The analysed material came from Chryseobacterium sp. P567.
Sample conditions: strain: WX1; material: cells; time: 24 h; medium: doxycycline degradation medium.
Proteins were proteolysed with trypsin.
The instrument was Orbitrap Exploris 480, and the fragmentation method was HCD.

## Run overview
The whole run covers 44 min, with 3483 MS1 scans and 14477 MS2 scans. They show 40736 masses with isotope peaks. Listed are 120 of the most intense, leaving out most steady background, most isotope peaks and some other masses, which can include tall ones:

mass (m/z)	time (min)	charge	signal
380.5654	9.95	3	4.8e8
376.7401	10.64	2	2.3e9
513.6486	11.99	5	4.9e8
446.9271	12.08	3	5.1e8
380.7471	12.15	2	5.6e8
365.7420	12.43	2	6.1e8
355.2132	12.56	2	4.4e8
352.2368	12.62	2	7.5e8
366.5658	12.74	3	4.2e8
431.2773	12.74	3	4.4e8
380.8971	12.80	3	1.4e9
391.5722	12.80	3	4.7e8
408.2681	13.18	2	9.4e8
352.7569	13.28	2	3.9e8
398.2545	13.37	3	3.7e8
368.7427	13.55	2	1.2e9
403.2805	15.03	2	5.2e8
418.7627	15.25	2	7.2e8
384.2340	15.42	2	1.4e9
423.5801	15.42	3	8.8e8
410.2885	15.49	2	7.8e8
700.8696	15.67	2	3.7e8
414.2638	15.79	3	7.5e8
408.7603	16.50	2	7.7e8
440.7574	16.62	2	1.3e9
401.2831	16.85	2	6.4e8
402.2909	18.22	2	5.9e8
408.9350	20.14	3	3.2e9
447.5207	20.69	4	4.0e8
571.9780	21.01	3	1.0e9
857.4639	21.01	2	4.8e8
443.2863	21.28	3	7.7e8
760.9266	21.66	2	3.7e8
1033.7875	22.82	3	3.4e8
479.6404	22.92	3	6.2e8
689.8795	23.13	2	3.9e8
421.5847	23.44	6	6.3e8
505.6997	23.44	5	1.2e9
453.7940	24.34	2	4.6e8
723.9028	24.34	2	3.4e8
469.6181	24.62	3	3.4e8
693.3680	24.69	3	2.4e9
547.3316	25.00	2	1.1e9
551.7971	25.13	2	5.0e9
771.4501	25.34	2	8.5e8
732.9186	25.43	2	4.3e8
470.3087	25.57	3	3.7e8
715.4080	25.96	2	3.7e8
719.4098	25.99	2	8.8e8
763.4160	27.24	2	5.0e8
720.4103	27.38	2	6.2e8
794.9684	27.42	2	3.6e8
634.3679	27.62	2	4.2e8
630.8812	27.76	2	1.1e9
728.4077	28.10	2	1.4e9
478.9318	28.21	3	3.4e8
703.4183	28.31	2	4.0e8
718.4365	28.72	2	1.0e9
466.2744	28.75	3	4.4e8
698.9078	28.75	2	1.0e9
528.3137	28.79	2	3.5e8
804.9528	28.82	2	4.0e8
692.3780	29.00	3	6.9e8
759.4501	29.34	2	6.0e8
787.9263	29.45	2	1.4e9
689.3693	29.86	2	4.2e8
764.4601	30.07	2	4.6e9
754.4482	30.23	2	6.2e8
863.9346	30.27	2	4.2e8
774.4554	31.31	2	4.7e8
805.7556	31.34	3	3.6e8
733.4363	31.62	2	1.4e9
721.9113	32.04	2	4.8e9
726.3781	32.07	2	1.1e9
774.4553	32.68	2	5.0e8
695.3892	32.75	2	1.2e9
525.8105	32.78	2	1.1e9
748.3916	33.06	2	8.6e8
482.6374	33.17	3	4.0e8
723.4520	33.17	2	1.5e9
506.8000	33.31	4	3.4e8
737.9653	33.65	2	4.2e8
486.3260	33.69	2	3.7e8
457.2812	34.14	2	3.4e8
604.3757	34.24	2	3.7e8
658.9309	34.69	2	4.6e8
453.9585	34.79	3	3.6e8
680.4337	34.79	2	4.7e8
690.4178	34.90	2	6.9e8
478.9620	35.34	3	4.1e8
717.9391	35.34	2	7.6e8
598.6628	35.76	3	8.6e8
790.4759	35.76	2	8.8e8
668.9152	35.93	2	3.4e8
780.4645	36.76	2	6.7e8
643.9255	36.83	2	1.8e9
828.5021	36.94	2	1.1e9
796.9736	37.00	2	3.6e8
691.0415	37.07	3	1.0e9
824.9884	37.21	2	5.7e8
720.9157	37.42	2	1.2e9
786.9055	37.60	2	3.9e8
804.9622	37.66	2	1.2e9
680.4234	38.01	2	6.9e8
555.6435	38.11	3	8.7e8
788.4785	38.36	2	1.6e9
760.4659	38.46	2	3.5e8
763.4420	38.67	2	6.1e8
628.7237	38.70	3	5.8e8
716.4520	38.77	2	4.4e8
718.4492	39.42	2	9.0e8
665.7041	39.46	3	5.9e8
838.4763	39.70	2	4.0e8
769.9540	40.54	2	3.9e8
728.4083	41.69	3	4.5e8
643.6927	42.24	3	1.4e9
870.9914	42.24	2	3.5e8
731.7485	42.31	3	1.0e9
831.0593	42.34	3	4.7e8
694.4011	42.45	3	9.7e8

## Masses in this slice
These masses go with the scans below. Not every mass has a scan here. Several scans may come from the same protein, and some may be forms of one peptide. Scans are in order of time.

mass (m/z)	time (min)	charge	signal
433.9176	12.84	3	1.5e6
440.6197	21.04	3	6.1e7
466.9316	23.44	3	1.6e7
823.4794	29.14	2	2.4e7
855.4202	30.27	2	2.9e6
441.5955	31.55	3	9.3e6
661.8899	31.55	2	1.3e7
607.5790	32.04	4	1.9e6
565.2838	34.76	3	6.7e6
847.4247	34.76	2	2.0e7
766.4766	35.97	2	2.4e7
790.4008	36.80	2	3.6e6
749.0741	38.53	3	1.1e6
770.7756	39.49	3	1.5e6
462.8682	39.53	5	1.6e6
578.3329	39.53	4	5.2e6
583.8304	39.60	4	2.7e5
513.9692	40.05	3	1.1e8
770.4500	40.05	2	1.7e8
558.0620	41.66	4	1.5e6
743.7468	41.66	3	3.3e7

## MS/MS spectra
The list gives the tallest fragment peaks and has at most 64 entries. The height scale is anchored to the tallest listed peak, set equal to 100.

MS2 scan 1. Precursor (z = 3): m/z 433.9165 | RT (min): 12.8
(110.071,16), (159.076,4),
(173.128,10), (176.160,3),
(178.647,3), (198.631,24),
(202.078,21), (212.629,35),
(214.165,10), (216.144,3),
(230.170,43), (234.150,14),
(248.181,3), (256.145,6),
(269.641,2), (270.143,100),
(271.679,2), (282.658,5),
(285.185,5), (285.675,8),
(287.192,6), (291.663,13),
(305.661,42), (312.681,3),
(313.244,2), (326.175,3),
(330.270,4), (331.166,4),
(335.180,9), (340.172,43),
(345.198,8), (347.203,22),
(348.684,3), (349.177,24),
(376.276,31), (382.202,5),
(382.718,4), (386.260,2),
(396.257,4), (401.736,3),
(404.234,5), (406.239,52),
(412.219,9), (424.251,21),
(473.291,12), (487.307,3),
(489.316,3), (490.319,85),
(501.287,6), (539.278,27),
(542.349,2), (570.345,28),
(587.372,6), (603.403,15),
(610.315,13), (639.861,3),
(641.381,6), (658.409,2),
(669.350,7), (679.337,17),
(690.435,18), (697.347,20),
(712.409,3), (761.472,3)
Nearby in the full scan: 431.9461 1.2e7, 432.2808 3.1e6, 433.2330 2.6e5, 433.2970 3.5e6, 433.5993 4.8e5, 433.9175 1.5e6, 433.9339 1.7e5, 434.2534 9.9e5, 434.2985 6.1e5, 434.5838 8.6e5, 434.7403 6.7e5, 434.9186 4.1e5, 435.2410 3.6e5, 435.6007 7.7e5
Assigned peaks: y1 +K(tmt) (376.276); y2 +N (490.319); y3 +I (603.403); y4 +S (690.435); y5 +A (761.472); b1 +(tmt)-G (287.192); b2 +H (424.251); b2^2 (212.629); b3 +D (539.278); b3^2 (270.143); b4 +A (610.315); b4^2 (305.661); b5 +S (697.347); b5^2 (349.177); y2-17 (473.291); b2-18 (406.239); b5-18 (679.337); b5-18^2 (340.172); a2 (396.257); a5 (669.350); internal AS (159.076); Imm-H (110.071); cleaved tag (230.170)
Best candidate: (tmt)-GHDASINK(tmt)
ID confidence: 0.90
Source protein: M23ase beta-sheet core domain-containing protein (EU348_16550, A0A411DQR3, Chryseobacterium indologenes)

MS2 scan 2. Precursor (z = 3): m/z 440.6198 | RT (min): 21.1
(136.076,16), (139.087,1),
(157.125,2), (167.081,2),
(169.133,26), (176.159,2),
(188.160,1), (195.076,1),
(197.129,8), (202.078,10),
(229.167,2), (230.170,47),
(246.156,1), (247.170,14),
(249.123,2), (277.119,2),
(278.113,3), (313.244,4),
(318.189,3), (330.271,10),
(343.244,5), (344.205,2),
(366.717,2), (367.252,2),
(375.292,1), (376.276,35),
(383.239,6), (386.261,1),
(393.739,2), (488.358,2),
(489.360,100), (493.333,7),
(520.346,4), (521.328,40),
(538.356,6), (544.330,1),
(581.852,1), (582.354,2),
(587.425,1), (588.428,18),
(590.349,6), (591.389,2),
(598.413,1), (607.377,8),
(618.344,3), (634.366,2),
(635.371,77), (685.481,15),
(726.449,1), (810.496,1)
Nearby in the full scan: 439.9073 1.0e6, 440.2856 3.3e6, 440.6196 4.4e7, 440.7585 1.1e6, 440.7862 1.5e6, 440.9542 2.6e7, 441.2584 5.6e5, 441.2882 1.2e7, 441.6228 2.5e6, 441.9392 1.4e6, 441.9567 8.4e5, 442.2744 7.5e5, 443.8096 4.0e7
Assigned peaks: y1 +K(tmt) (376.276); y2 +L (489.360); y3 +V (588.428); y4 +P (685.481); y4^2 (343.244); y4^3 (229.167); b2 +K(tmt)Y (521.328); b3 +N (635.371); b3^2 (318.189); b4^2 +P (366.717); b3-17 (618.344); a1 (330.271); a2 (493.333); a3 (607.377); internal PV-28 (169.133); internal PV (197.129); internal YN (278.113); Imm-Y (136.076); cleaved tag (230.170)
Best candidate: K(tmt)YNPVLK(tmt)
ID confidence: 0.75
Alternatives: another sequence or form, probability 0.25
Source protein: Large ribosomal subunit protein bL33 (rpmG, A0A4U8VKS8, Chryseobacterium indologenes), if the peptide is right

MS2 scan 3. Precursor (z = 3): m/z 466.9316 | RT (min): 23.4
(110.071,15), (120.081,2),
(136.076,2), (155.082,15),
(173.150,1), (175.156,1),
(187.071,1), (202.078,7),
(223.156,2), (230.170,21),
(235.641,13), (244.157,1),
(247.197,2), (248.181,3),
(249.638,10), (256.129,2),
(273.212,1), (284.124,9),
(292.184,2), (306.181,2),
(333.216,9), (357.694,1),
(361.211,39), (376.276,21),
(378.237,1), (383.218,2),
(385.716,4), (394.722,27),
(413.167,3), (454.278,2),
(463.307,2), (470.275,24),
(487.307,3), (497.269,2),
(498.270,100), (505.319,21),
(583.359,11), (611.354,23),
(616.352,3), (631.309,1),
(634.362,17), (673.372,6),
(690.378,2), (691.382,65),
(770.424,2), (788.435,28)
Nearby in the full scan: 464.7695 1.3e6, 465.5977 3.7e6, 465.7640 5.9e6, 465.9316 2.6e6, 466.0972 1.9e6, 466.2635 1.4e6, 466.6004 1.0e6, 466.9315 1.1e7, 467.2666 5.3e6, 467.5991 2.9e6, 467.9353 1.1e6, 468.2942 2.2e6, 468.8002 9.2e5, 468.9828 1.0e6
Assigned peaks: y1 +K(tmt) (376.276); y2 +E (505.319); y3 +E (634.362); y4 +G (691.382); y5 +P (788.435); y5^2 (394.722); b1 +(tmt)-M (361.211); b2 +H (498.270); b2^2 (249.638); b3 +I (611.354); b3^2 (306.181); b5^2 +PG (383.218); y2-18 (487.307); y2-18^2 (244.157); y3-18 (616.352); y4-18 (673.372); y5-18 (770.424); y5-18^2 (385.716); a1 (333.216); a2 (470.275); a3 (583.359); internal PG (155.082); internal GE (187.071); internal PGE (284.124); internal PGEE (413.167); Imm-H (110.071); cleaved tag (230.170)
Best candidate: (tmt)-MHIPGEEK(tmt)
ID confidence: 0.99
Source protein: LysE family transporter (CRDW_25460, A0A1N7M918, Chryseobacterium gambrini)

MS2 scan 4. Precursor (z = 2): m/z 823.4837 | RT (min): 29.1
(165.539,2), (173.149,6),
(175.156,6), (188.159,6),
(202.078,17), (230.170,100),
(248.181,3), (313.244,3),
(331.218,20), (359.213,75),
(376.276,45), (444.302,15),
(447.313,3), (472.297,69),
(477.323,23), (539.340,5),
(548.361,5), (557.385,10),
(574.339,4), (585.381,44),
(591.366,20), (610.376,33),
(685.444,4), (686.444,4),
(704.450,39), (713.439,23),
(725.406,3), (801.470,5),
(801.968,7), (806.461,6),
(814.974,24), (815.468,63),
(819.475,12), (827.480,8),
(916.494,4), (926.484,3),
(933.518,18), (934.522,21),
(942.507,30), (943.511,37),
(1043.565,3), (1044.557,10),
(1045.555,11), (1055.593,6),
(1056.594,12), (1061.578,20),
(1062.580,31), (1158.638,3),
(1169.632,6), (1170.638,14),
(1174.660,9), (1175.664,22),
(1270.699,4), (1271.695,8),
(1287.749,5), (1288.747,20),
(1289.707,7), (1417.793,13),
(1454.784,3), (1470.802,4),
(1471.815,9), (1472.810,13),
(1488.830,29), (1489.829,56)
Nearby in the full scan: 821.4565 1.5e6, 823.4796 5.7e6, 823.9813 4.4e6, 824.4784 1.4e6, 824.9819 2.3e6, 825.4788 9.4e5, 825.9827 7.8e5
Assigned peaks: y1 +K(tmt) (376.276); y2 +T (477.323); y3 +N (591.366); y4 +L (704.450); y5 +D (819.475); y6 +N (933.518); y7 +Q (1061.578); y8 +I (1174.660); y9 +L (1287.749); b1 +(tmt)-E (359.213); b2 +L (472.297); b3 +I (585.381); b4 +Q (713.439); b5 +N (827.480); b6 +D (942.507); b7 +L (1055.593); b8 +N (1169.632); y3-17 (574.339); y4-18 (686.444); y5-18 (801.470); y6-17 (916.494); y7-18 (1043.565); y7-17 (1044.557); a1 (331.218); a2 (444.302); a3 (557.385); a4 (685.444); precursor-17^2 (814.974); cleaved tag (230.170); y6 iso1 (934.522); y7-17 iso1 (1045.555)
Best candidate: (tmt)-ELIQNDLNTK(tmt)
ID confidence: 0.99
Source protein: Lipid-A-disaccharide synthase (EU348_02065, A0A411DI20, Chryseobacterium indologenes)

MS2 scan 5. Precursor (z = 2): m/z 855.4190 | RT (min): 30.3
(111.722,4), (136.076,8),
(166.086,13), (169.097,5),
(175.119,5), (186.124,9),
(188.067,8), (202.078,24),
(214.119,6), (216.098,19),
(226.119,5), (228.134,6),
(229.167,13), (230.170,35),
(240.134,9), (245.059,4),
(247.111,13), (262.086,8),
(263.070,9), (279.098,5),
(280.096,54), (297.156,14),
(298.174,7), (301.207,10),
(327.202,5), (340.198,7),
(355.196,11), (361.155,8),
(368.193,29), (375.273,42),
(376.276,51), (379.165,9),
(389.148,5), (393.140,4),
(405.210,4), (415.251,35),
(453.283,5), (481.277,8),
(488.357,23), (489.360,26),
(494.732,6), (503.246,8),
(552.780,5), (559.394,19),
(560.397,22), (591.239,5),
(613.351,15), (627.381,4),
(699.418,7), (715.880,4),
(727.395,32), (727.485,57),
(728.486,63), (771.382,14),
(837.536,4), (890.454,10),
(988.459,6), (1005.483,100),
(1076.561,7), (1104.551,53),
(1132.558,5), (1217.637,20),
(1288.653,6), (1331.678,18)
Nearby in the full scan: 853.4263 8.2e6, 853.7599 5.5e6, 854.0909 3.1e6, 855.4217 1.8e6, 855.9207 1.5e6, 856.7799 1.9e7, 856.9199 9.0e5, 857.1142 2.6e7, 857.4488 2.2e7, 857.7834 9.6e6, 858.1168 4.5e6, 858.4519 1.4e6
Assigned peaks: y2 +M(ox)N (280.096); y3 +V (379.165); b1 +(tmt)-A (301.207); b2 +N (415.251); b4 +PT (613.351); b5 +N (727.395); b6 +Y (890.454); b7 +D (1005.483); b8 +V (1104.551); b9 +I (1217.637); b10 +N (1331.678); y2-64 (216.098); y2-18 (262.086); y2-17 (263.070); y3-18 (361.155); b7-17 (988.459); a8 (1076.561); internal VIN (327.202); internal NYD (393.140); internal PTNYD (591.239); Imm-Y (136.076); cleaved tag (230.170)
Best candidate: (tmt)-ANPTNYDVINVM(ox)N
ID confidence: 0.99
Source protein: DUF4251 domain-containing protein (EU348_13425, A0A411DP49, Chryseobacterium indologenes)

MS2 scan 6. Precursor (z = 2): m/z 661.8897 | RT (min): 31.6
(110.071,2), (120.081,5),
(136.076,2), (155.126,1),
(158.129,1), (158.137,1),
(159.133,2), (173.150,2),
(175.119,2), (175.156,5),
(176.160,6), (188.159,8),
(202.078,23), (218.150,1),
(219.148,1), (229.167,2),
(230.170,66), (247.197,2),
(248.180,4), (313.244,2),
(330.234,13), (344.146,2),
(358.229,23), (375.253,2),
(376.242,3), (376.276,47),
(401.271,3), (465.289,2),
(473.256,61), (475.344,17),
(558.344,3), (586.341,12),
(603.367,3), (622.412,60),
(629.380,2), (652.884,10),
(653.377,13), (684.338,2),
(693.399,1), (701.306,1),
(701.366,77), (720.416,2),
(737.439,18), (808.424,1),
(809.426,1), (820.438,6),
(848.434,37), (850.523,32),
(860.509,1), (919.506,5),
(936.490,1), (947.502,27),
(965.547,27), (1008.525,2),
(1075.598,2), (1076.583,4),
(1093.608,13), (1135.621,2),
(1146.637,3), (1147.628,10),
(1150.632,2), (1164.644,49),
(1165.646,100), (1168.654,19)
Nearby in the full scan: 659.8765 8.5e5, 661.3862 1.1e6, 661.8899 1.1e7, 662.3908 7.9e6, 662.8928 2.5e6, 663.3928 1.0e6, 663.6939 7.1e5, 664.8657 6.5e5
Assigned peaks: y1 +K(tmt) (376.276); y2 +V (475.344); y3 +F (622.412); y4 +D (737.439); y5 +L (850.523); y6 +D (965.547); b1 +(tmt)-Q (358.229); b2 +D (473.256); b3 +L (586.341); b4 +D (701.366); b5 +F (848.434); b6 +V (947.502); y4-17 (720.416); b4-17 (684.338); a1 (330.234); a3 (558.344); a5 (820.438); a6 (919.506); precursor-18^2 (652.884); precursor-17^2 (653.377); internal DLD (344.146); Imm-F (120.081); cleaved tag (230.170)
Best candidate: (tmt)-QDLDFVK(tmt)
ID confidence: 0.99
Source protein: Probable ATP-binding protein YbiT (EU348_05600, A0A411DJZ8, Chryseobacterium indologenes)

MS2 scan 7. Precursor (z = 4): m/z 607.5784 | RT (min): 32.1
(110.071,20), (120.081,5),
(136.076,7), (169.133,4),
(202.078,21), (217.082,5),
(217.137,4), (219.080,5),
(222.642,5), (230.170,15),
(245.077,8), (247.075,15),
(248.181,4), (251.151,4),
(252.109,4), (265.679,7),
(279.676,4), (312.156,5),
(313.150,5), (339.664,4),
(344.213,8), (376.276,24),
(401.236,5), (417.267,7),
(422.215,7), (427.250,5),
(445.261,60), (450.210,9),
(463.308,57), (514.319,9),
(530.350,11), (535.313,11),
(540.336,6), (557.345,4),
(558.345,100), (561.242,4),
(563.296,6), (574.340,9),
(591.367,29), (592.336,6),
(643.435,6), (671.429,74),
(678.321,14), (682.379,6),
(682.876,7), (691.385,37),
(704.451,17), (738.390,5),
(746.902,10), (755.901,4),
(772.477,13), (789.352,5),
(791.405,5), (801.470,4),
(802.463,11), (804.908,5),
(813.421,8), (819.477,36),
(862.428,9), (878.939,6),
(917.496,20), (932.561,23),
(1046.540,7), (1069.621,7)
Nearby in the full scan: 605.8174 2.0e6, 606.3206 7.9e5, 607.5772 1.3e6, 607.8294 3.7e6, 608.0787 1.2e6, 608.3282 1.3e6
Assigned peaks: y1 +K(tmt) (376.276); y2 +S (463.308); y3 +Q (591.367); y4 +I (704.451); y5 +D (819.477); y6 +L (932.561); y7 +H (1069.621); y7^2 (535.313); y8^2 +N (592.336); y10^2 +PT (691.385); y11^2 +E (755.901); y12^2 +D (813.421); y13^2 +M (878.939); b1 +(tmt)-N (344.213); b2 +T (445.261); b3 +L (558.345); b4 +I (671.429); b5 +M (802.463); b6 +D (917.496); b7 +E (1046.540); b13^2 (862.428); y3-17 (574.340); y5-18 (801.470); y5-18^2 (401.236); y10-18^2 (682.379); y10-17^2 (682.876); y11-18^2 (746.902); b2-18 (427.250); b3-18 (540.336); a2 (417.267); a3 (530.350); a4 (643.435); internal DE-28 (217.082); internal MD-28 (219.080); internal DE (245.077); internal MD (247.075); internal HL (251.151); internal NH (252.109); internal PTN (313.150); internal PTNH (450.210); internal PTNHL (563.296); internal PTNHLD (678.321); Imm-H (110.071); cleaved tag (230.170)
Best candidate: (tmt)-NTLIMDEPTNHLDIQSK(tmt)
ID confidence: 0.99
Source protein: Probable ATP-binding protein YbiT (EU348_05600, A0A411DJZ8, Chryseobacterium indologenes)

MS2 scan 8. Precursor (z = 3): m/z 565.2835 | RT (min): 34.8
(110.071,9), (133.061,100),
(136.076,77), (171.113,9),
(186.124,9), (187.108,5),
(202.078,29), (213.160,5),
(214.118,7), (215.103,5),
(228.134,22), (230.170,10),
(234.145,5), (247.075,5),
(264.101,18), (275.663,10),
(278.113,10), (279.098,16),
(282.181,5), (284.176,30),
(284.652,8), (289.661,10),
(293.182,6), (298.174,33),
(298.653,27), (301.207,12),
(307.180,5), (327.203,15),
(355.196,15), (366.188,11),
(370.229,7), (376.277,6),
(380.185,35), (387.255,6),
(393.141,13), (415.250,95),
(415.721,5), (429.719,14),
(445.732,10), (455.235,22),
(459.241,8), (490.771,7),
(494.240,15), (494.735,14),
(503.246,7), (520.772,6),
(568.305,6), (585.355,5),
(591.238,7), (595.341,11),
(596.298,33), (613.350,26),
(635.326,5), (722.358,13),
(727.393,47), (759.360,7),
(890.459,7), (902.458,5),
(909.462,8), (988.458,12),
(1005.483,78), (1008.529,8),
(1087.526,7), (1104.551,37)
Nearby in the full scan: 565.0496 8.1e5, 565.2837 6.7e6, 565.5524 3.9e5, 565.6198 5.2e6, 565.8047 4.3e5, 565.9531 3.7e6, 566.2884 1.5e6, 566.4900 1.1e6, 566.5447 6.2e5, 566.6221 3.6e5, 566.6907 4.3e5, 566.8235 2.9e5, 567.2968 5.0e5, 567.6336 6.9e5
Against scan 5, this peptide measures about 15.99 Da lighter. Shared peaks include that scan's b1, b2, b4, b5, b6, b7 and b8. Moved by the same mass: scan 5's y2 to 264.101.
Assigned peaks: y1 +N (133.061); y2 +M (264.101); b1 +(tmt)-A (301.207); b2 +N (415.250); b4 +PT (613.350); b5 +N (727.393); b6 +Y (890.459); b7 +D (1005.483); b8 +V (1104.551); y2-17 (247.075); b4-18 (595.341); b7-17 (988.458); b8-17 (1087.526); a2 (387.255); a4 (585.355); internal NV-28 (186.124); internal DV-28 (187.108); internal VI (213.160); internal NV (214.118); internal DV (215.103); internal IN (228.134); internal NY (278.113); internal YD (279.098); internal VIN (327.203); internal NYD (393.141); internal PTNYD (591.238); Imm-Y (136.076); cleaved tag (230.170)
Best candidate: (tmt)-ANPTNYDVINVMN
ID confidence: 0.99
Source protein: DUF4251 domain-containing protein (EU348_13425, A0A411DP49, Chryseobacterium indologenes)

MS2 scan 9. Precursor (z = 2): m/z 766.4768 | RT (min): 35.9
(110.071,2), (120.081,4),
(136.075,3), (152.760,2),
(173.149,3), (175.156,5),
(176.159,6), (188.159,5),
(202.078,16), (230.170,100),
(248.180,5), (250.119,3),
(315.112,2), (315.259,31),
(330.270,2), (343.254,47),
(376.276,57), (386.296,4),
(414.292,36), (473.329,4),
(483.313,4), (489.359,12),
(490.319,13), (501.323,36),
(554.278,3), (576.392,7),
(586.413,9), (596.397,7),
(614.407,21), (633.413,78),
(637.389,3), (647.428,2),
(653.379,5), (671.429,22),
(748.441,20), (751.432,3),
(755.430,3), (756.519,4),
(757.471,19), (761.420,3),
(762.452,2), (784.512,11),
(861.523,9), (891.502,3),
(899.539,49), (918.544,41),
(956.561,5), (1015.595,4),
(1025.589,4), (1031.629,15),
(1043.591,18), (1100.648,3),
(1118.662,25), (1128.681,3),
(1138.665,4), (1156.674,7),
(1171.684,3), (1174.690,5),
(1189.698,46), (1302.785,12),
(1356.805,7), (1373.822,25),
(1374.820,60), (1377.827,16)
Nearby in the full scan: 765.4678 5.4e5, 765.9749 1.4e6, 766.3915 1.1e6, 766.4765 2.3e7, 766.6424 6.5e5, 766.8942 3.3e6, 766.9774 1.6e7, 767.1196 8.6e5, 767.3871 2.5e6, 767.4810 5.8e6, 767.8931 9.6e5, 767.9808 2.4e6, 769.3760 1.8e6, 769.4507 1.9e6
Assigned peaks: y1 +K(tmt) (376.276); y2 +I (489.359); y3 +S (576.392); y4 +G (633.413); y5 +D (748.441); y6 +L (861.523); y7 +G (918.544); y8 +L (1031.629); y9 +S (1118.662); y10 +A (1189.698); b1 +(tmt)-I (343.254); b2 +A (414.292); b3 +S (501.323); b4 +L (614.407); b5 +G (671.429); b6 +L (784.512); b7 +D (899.539); b8 +G (956.561); b9 +S (1043.591); b10 +I (1156.674); y9-18 (1100.648); y10-18 (1171.684); b3-18 (483.313); b4-18 (596.397); b9-18 (1025.589); b10-18 (1138.665); a1 (315.259); a2 (386.296); a3 (473.329); a4 (586.413); a6 (756.519); a9 (1015.595); a10 (1128.681); precursor-18^2 (757.471); cleaved tag (230.170)
Best candidate: (tmt)-IASLGLDGSIK(tmt)
ID confidence: 0.60
Alternatives: (tmt)-IASIGLDGSIK(tmt), probability 0.35
Source protein: LPS-assembly protein LptD (EU348_12510, A0A411DNL7, Chryseobacterium indologenes)

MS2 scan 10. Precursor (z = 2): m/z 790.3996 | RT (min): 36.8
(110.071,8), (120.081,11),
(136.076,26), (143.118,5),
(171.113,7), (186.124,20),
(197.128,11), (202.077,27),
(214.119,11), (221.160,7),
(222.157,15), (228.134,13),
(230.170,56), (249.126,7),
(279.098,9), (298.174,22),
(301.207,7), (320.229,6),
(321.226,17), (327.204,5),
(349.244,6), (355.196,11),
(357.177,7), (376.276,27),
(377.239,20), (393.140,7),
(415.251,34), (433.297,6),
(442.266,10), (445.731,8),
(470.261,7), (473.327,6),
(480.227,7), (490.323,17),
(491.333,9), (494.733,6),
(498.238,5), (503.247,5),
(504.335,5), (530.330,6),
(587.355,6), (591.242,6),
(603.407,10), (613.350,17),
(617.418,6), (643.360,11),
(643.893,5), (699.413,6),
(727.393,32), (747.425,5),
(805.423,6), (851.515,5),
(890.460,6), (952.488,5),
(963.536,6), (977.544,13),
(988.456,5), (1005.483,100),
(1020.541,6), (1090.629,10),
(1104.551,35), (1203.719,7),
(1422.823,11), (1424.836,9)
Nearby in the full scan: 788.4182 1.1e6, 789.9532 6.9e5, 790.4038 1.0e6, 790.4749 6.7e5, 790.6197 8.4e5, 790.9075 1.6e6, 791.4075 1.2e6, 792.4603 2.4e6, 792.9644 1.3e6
Against scan 8, this peptide measures about 114.04 Da lighter. The peaks in common include that scan's b1, b2, b4, b5, b6, b7 and b8.
Assigned peaks: y2 +VM (249.126); b1 +(tmt)-A (301.207); b2 +N (415.251); b4 +PT (613.350); b5 +N (727.393); b6 +Y (890.460); b7 +D (1005.483); b8 +V (1104.551); b7-17 (988.456); internal VIN (327.204); internal NYD (393.140); internal PTNYD (591.242); Imm-Y (136.076); cleaved tag (230.170)
Best candidate: (tmt)-ANPTNYDVINVM
ID confidence: 0.99
Source protein: DUF4251 domain-containing protein (EU348_13425, A0A411DP49, Chryseobacterium indologenes)

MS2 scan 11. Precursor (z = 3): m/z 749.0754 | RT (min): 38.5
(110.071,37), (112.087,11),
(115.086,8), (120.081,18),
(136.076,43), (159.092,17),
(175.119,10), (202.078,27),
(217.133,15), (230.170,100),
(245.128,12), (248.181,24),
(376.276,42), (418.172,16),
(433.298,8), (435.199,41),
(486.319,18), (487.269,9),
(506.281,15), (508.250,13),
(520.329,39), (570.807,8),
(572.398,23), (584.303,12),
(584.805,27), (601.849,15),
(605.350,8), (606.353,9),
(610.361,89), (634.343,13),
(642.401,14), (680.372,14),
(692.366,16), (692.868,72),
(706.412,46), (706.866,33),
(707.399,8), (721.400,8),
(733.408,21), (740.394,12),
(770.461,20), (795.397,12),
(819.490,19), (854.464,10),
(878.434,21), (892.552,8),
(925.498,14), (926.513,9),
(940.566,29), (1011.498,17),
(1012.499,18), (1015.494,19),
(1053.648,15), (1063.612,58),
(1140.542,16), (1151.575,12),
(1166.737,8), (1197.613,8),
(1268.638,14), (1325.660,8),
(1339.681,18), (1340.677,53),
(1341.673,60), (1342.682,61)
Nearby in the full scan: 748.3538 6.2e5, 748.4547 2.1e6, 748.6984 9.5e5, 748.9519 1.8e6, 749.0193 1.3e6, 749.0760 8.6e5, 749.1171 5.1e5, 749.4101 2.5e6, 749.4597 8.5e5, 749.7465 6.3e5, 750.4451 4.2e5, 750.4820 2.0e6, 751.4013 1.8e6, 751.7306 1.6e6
Assigned peaks: y1 +R (175.119); y6 (680.372); y7 +D (795.397); b4 (642.401); b5 +Q (770.461); b7 +LG (940.566); b8 +L (1053.648); b9 +I (1166.737); y8-64 (878.434); y9-64 (1015.494); Imm-H (110.071); Imm-R-17 (112.087); Imm-Y (136.076); cleaved tag (230.170)
Best candidate: (tmt)-IIADQLGLIHM(ox)DTGALYR
ID confidence: 0.80
Alternatives: (tmt)-AGEFIYDRPFLWGSK(tmt) with an M+1 precursor, probability 0.10
Source protein: Cytidylate kinase (cmk, A0A411DTR9, Chryseobacterium indologenes), if the peptide is right

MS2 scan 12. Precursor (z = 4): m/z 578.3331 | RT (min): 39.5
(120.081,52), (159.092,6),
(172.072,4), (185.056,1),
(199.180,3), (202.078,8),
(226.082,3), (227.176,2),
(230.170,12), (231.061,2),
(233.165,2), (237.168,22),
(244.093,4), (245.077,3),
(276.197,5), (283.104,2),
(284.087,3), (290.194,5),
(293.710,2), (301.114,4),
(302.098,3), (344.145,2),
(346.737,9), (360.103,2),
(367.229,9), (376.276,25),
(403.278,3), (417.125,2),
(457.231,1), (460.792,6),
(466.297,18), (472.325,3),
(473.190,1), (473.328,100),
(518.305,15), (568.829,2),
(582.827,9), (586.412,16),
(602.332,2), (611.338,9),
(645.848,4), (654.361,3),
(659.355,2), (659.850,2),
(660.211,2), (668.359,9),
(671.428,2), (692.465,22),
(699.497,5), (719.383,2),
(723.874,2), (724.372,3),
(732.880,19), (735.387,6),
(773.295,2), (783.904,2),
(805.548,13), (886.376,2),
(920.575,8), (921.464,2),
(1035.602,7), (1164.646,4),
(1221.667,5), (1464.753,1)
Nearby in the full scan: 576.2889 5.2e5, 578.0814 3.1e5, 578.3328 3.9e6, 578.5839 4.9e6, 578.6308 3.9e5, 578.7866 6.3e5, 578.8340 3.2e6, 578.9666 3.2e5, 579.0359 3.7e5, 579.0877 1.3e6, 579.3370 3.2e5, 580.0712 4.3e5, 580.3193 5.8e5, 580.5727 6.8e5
Assigned peaks: y1 +K(tmt) (376.276); y2 +P (473.328); y2^2 (237.168); y3 +L (586.412); y3^2 (293.710); y4 +I (699.497); b1 +(tmt)-H (367.229); b2 +V (466.297); b3^2 +I (290.194); b4 +L (692.465); b4^2 (346.737); b5 +L (805.548); b5^2 (403.278); b6 +D (920.575); b6^2 (460.792); b7 +D (1035.602); b7^2 (518.305); b8 +E (1164.646); b8^2 (582.827); b9 +G (1221.667); b9^2 (611.338); b10^2 +N (668.359); b11 +E (1464.753); b11^2 (732.880); b9-18^2 (602.332); b10-18^2 (659.355); b10-17^2 (659.850); b11-18^2 (723.874); b11-17^2 (724.372); internal GN (172.072); internal IL-28 (199.180); internal NE-18 (226.082); internal IL (227.176); internal DD (231.061); internal NE (244.093); internal DE (245.077); internal EGN-18 (283.104); internal DEG-18 (284.087); internal EGN (301.114); internal DEG (302.098); internal LDD (344.145); internal DDE (360.103); internal DDEG (417.125); internal LLDD (457.231); internal LDDE (473.190); Imm-F (120.081); cleaved tag (230.170)
Best candidate: (tmt)-HVILLDDEGNEFILPK(tmt)
ID confidence: 0.99
Source protein: Transcription termination/antitermination protein NusA (nusA, A0A1Z3W725, Chryseobacterium indologenes)

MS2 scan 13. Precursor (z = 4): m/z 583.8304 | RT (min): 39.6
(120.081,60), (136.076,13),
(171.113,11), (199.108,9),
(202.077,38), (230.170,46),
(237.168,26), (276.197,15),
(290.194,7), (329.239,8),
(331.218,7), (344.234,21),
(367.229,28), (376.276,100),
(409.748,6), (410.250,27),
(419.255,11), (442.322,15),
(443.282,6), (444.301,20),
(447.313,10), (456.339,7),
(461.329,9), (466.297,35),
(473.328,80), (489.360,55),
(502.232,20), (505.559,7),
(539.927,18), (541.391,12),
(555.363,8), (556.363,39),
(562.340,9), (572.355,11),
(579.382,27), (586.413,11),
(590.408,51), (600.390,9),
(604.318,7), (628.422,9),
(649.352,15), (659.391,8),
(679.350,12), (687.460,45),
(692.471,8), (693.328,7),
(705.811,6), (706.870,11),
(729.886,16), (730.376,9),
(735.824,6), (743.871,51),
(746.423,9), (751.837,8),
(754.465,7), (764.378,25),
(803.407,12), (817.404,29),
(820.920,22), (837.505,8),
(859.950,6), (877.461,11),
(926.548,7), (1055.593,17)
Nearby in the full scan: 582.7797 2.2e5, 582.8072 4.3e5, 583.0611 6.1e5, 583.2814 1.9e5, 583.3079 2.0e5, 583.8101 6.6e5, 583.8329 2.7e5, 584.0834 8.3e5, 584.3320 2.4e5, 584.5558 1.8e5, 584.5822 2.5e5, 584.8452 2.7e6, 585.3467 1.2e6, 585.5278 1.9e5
Relative to scan 12, the neutral mass is about 21.99 Da heavier. The peaks in common include that scan's b1, b2, b3^2, b4, y1, y2, y2^2 and y3. Shifted by that mass, divided by the ion's charge: that scan's b10^2 to 679.350, b11^2 to 743.871.
Assigned peaks: y1 +K(tmt) (376.276); y2 +P (473.328); y2^2 (237.168); y3 +L (586.413); y9^2 (649.352); y10^2 +D (706.870); y11^2 +D (764.378); y12^2 +L (820.920); y13^2 +L (877.461); b1 +(tmt)-H (367.229); b2 +V (466.297); b3 +I (579.382); b3^2 (290.194); b4 +L (692.471); b10^2 (679.350); b11^2 +E (743.871); b12^2 +F (817.404); Imm-F (120.081); cleaved tag (230.170)
Best candidate: (tmt)-HVILLDDEGNEFILPK(tmt) plus a sodium ion in place of a proton (+21.982 Da), site not determined
ID confidence: 0.90
Source protein: Transcription termination/antitermination protein NusA (nusA, A0A1Z3W725, Chryseobacterium indologenes)

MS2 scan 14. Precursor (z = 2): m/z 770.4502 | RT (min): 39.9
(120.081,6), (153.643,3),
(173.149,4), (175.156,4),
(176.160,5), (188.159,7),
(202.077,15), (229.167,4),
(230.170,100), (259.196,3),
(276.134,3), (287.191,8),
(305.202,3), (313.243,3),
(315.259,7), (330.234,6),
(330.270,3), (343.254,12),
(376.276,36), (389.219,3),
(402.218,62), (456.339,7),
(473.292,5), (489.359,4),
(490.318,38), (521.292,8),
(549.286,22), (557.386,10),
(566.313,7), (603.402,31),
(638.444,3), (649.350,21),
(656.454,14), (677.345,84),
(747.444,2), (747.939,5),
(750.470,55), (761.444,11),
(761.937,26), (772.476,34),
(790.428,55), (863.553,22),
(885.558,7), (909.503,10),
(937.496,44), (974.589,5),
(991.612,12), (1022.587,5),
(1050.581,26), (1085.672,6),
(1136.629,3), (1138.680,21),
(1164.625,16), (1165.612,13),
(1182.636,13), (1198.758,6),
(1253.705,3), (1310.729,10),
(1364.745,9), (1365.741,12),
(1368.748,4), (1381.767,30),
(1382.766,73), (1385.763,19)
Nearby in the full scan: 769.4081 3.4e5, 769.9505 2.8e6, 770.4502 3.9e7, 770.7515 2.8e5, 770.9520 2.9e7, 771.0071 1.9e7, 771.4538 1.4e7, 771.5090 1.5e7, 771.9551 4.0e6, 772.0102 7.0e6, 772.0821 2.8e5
Assigned peaks: y1 +K(tmt) (376.276); y2 +N (490.318); y3 +L (603.402); y4 +F (750.470); y5 +I (863.553); y6 +Q (991.612); y7 +F (1138.680); y8 +D (1253.705); b1 +(tmt)-G (287.191); b2 +D (402.218); b3 +F (549.286); b4 +Q (677.345); b5 +I (790.428); b6 +F (937.496); b7 +L (1050.581); b8 +N (1164.625); y2-17 (473.292); y6-17 (974.589); a1 (259.196); a3 (521.292); a4 (649.350); a6 (909.503); a7 (1022.587); a8 (1136.629); precursor-18^2 (761.444); precursor-17^2 (761.937); internal FQ (276.134); internal FQI (389.219); Imm-F (120.081); cleaved tag (230.170)
Best candidate: (tmt)-GDFQIFLNK(tmt)
ID confidence: 0.99
Source protein: Transcription termination/antitermination protein NusA (nusA, A0A1Z3W725, Chryseobacterium indologenes)

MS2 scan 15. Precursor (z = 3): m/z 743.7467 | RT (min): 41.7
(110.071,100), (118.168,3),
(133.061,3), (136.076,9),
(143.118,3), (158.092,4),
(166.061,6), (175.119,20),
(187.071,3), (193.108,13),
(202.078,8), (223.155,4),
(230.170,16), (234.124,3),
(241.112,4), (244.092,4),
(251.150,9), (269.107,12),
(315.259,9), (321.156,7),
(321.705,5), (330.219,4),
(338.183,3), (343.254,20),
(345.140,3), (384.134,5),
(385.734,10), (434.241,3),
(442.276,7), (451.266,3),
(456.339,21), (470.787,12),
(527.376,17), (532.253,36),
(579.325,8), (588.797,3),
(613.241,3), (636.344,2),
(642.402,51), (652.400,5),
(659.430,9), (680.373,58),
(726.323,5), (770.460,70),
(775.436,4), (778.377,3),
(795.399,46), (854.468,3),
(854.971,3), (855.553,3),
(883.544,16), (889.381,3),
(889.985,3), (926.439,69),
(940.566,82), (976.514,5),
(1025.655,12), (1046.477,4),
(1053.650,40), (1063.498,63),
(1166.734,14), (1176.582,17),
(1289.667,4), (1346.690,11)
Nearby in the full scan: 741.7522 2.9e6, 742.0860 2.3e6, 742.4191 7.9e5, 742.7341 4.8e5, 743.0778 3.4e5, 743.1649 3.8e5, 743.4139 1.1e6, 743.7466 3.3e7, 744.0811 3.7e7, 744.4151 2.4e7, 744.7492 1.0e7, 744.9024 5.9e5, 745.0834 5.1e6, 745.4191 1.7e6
Assigned peaks: y1 +R (175.119); y2 +Y (338.183); y3 +L (451.266); y5 +GA (579.325); y6 +T (680.373); y7 +D (795.399); y8 +M (926.439); y9 +H (1063.498); y9^2 (532.253); y10 +I (1176.582); y10^2 (588.797); y11 +L (1289.667); y12 +G (1346.690); b1 +(tmt)-I (343.254); b2 +I (456.339); b3 +A (527.376); b4 +D (642.402); b5 +Q (770.460); b6 +L (883.544); b7 +G (940.566); b8 +L (1053.650); b9 +I (1166.734); b10^2 +H (652.400); b12^2 +MD (775.436); b14^2 +TG (854.468); b15^2 +A (889.985); y1-17 (158.092); y2-17 (321.156); y3-17 (434.241); y7-17 (778.377); y9-17 (1046.477); a1 (315.259); a6 (855.553); a8 (1025.655); internal AD (187.071); internal IH-28 (223.155); internal HM-28 (241.112); internal DQ (244.092); internal IH (251.150); internal HM (269.107); internal DTGA (345.140); internal HMD (384.134); Imm-H (110.071); Imm-Y (136.076); cleaved tag (230.170); b14^2 iso1 (854.971)
Best candidate: (tmt)-IIADQLGLIHMDTGALYR
ID confidence: 0.99
Source protein: Cytidylate kinase (cmk, A0A411DTR9, Chryseobacterium indologenes)

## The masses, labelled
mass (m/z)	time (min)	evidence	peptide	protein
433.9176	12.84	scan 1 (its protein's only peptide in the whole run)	(tmt)-GHDASINK(tmt)	M23ase beta-sheet core domain-containing protein (A0A411DQR3) (rests on one peptide)
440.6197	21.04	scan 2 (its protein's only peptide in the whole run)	K(tmt)YNPVLK(tmt) (uncertain)	rpmG, if the peptide is right (rests on one peptide)
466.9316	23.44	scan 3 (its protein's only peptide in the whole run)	(tmt)-MHIPGEEK(tmt)	LysE family transporter (A0A1N7M918) (rests on one peptide)
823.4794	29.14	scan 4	(tmt)-ELIQNDLNTK(tmt)	Lipid-A-disaccharide synthase (A0A411DI20)
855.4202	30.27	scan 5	(tmt)-ANPTNYDVINVM(ox)N	DUF4251 domain-containing protein (A0A411DP49)
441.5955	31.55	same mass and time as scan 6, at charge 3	(tmt)-QDLDFVK(tmt)	Probable ATP-binding protein YbiT (A0A411DJZ8)
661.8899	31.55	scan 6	(tmt)-QDLDFVK(tmt)	Probable ATP-binding protein YbiT (A0A411DJZ8)
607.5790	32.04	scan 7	(tmt)-NTLIMDEPTNHLDIQSK(tmt)	Probable ATP-binding protein YbiT (A0A411DJZ8)
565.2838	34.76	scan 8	(tmt)-ANPTNYDVINVMN	DUF4251 domain-containing protein (A0A411DP49)
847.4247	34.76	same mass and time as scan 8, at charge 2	(tmt)-ANPTNYDVINVMN	DUF4251 domain-containing protein (A0A411DP49)
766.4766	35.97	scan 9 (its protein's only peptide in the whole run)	(tmt)-IASLGLDGSIK(tmt) (I or L uncertain)	LPS-assembly protein LptD (A0A411DNL7) (rests on one peptide)
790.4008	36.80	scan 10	(tmt)-ANPTNYDVINVM	DUF4251 domain-containing protein (A0A411DP49)
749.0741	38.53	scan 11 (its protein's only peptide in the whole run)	(tmt)-IIADQLGLIHM(ox)DTGALYR (uncertain)	cmk, if the peptide is right (rests on one peptide)
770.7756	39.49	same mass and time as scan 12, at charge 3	(tmt)-HVILLDDEGNEFILPK(tmt)	nusA
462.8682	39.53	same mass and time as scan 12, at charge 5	(tmt)-HVILLDDEGNEFILPK(tmt)	nusA
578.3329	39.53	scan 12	(tmt)-HVILLDDEGNEFILPK(tmt)	nusA
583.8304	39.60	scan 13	(tmt)-HVILLDDEGNEFILPK(tmt) plus a sodium ion in place of a proton (+21.982 Da), site not determined	nusA
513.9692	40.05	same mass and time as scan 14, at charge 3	(tmt)-GDFQIFLNK(tmt)	nusA
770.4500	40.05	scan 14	(tmt)-GDFQIFLNK(tmt)	nusA
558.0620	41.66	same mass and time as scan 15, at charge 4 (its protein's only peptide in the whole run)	(tmt)-IIADQLGLIHMDTGALYR	cmk (rests on one peptide)
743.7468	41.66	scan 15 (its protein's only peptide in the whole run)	(tmt)-IIADQLGLIHMDTGALYR	cmk (rests on one peptide)

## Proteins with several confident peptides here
- Scans 5, 8 and 10: 2 peptides of DUF4251 domain-containing protein (EU348_13425, A0A411DP49, Chryseobacterium indologenes). These scans cover residues 47-59 of its 182 residues.
- Scans 6 and 7: 2 peptides of Probable ATP-binding protein YbiT (EU348_05600, A0A411DJZ8, Chryseobacterium indologenes). These scans cover residues 71-77 and 465-481 of its 642 residues.
- Scans 12, 13 and 14: 2 peptides of Transcription termination/antitermination protein NusA (nusA, A0A1Z3W725, Chryseobacterium indologenes). These scans cover residues 55-63 and 152-167 of its 411 residues.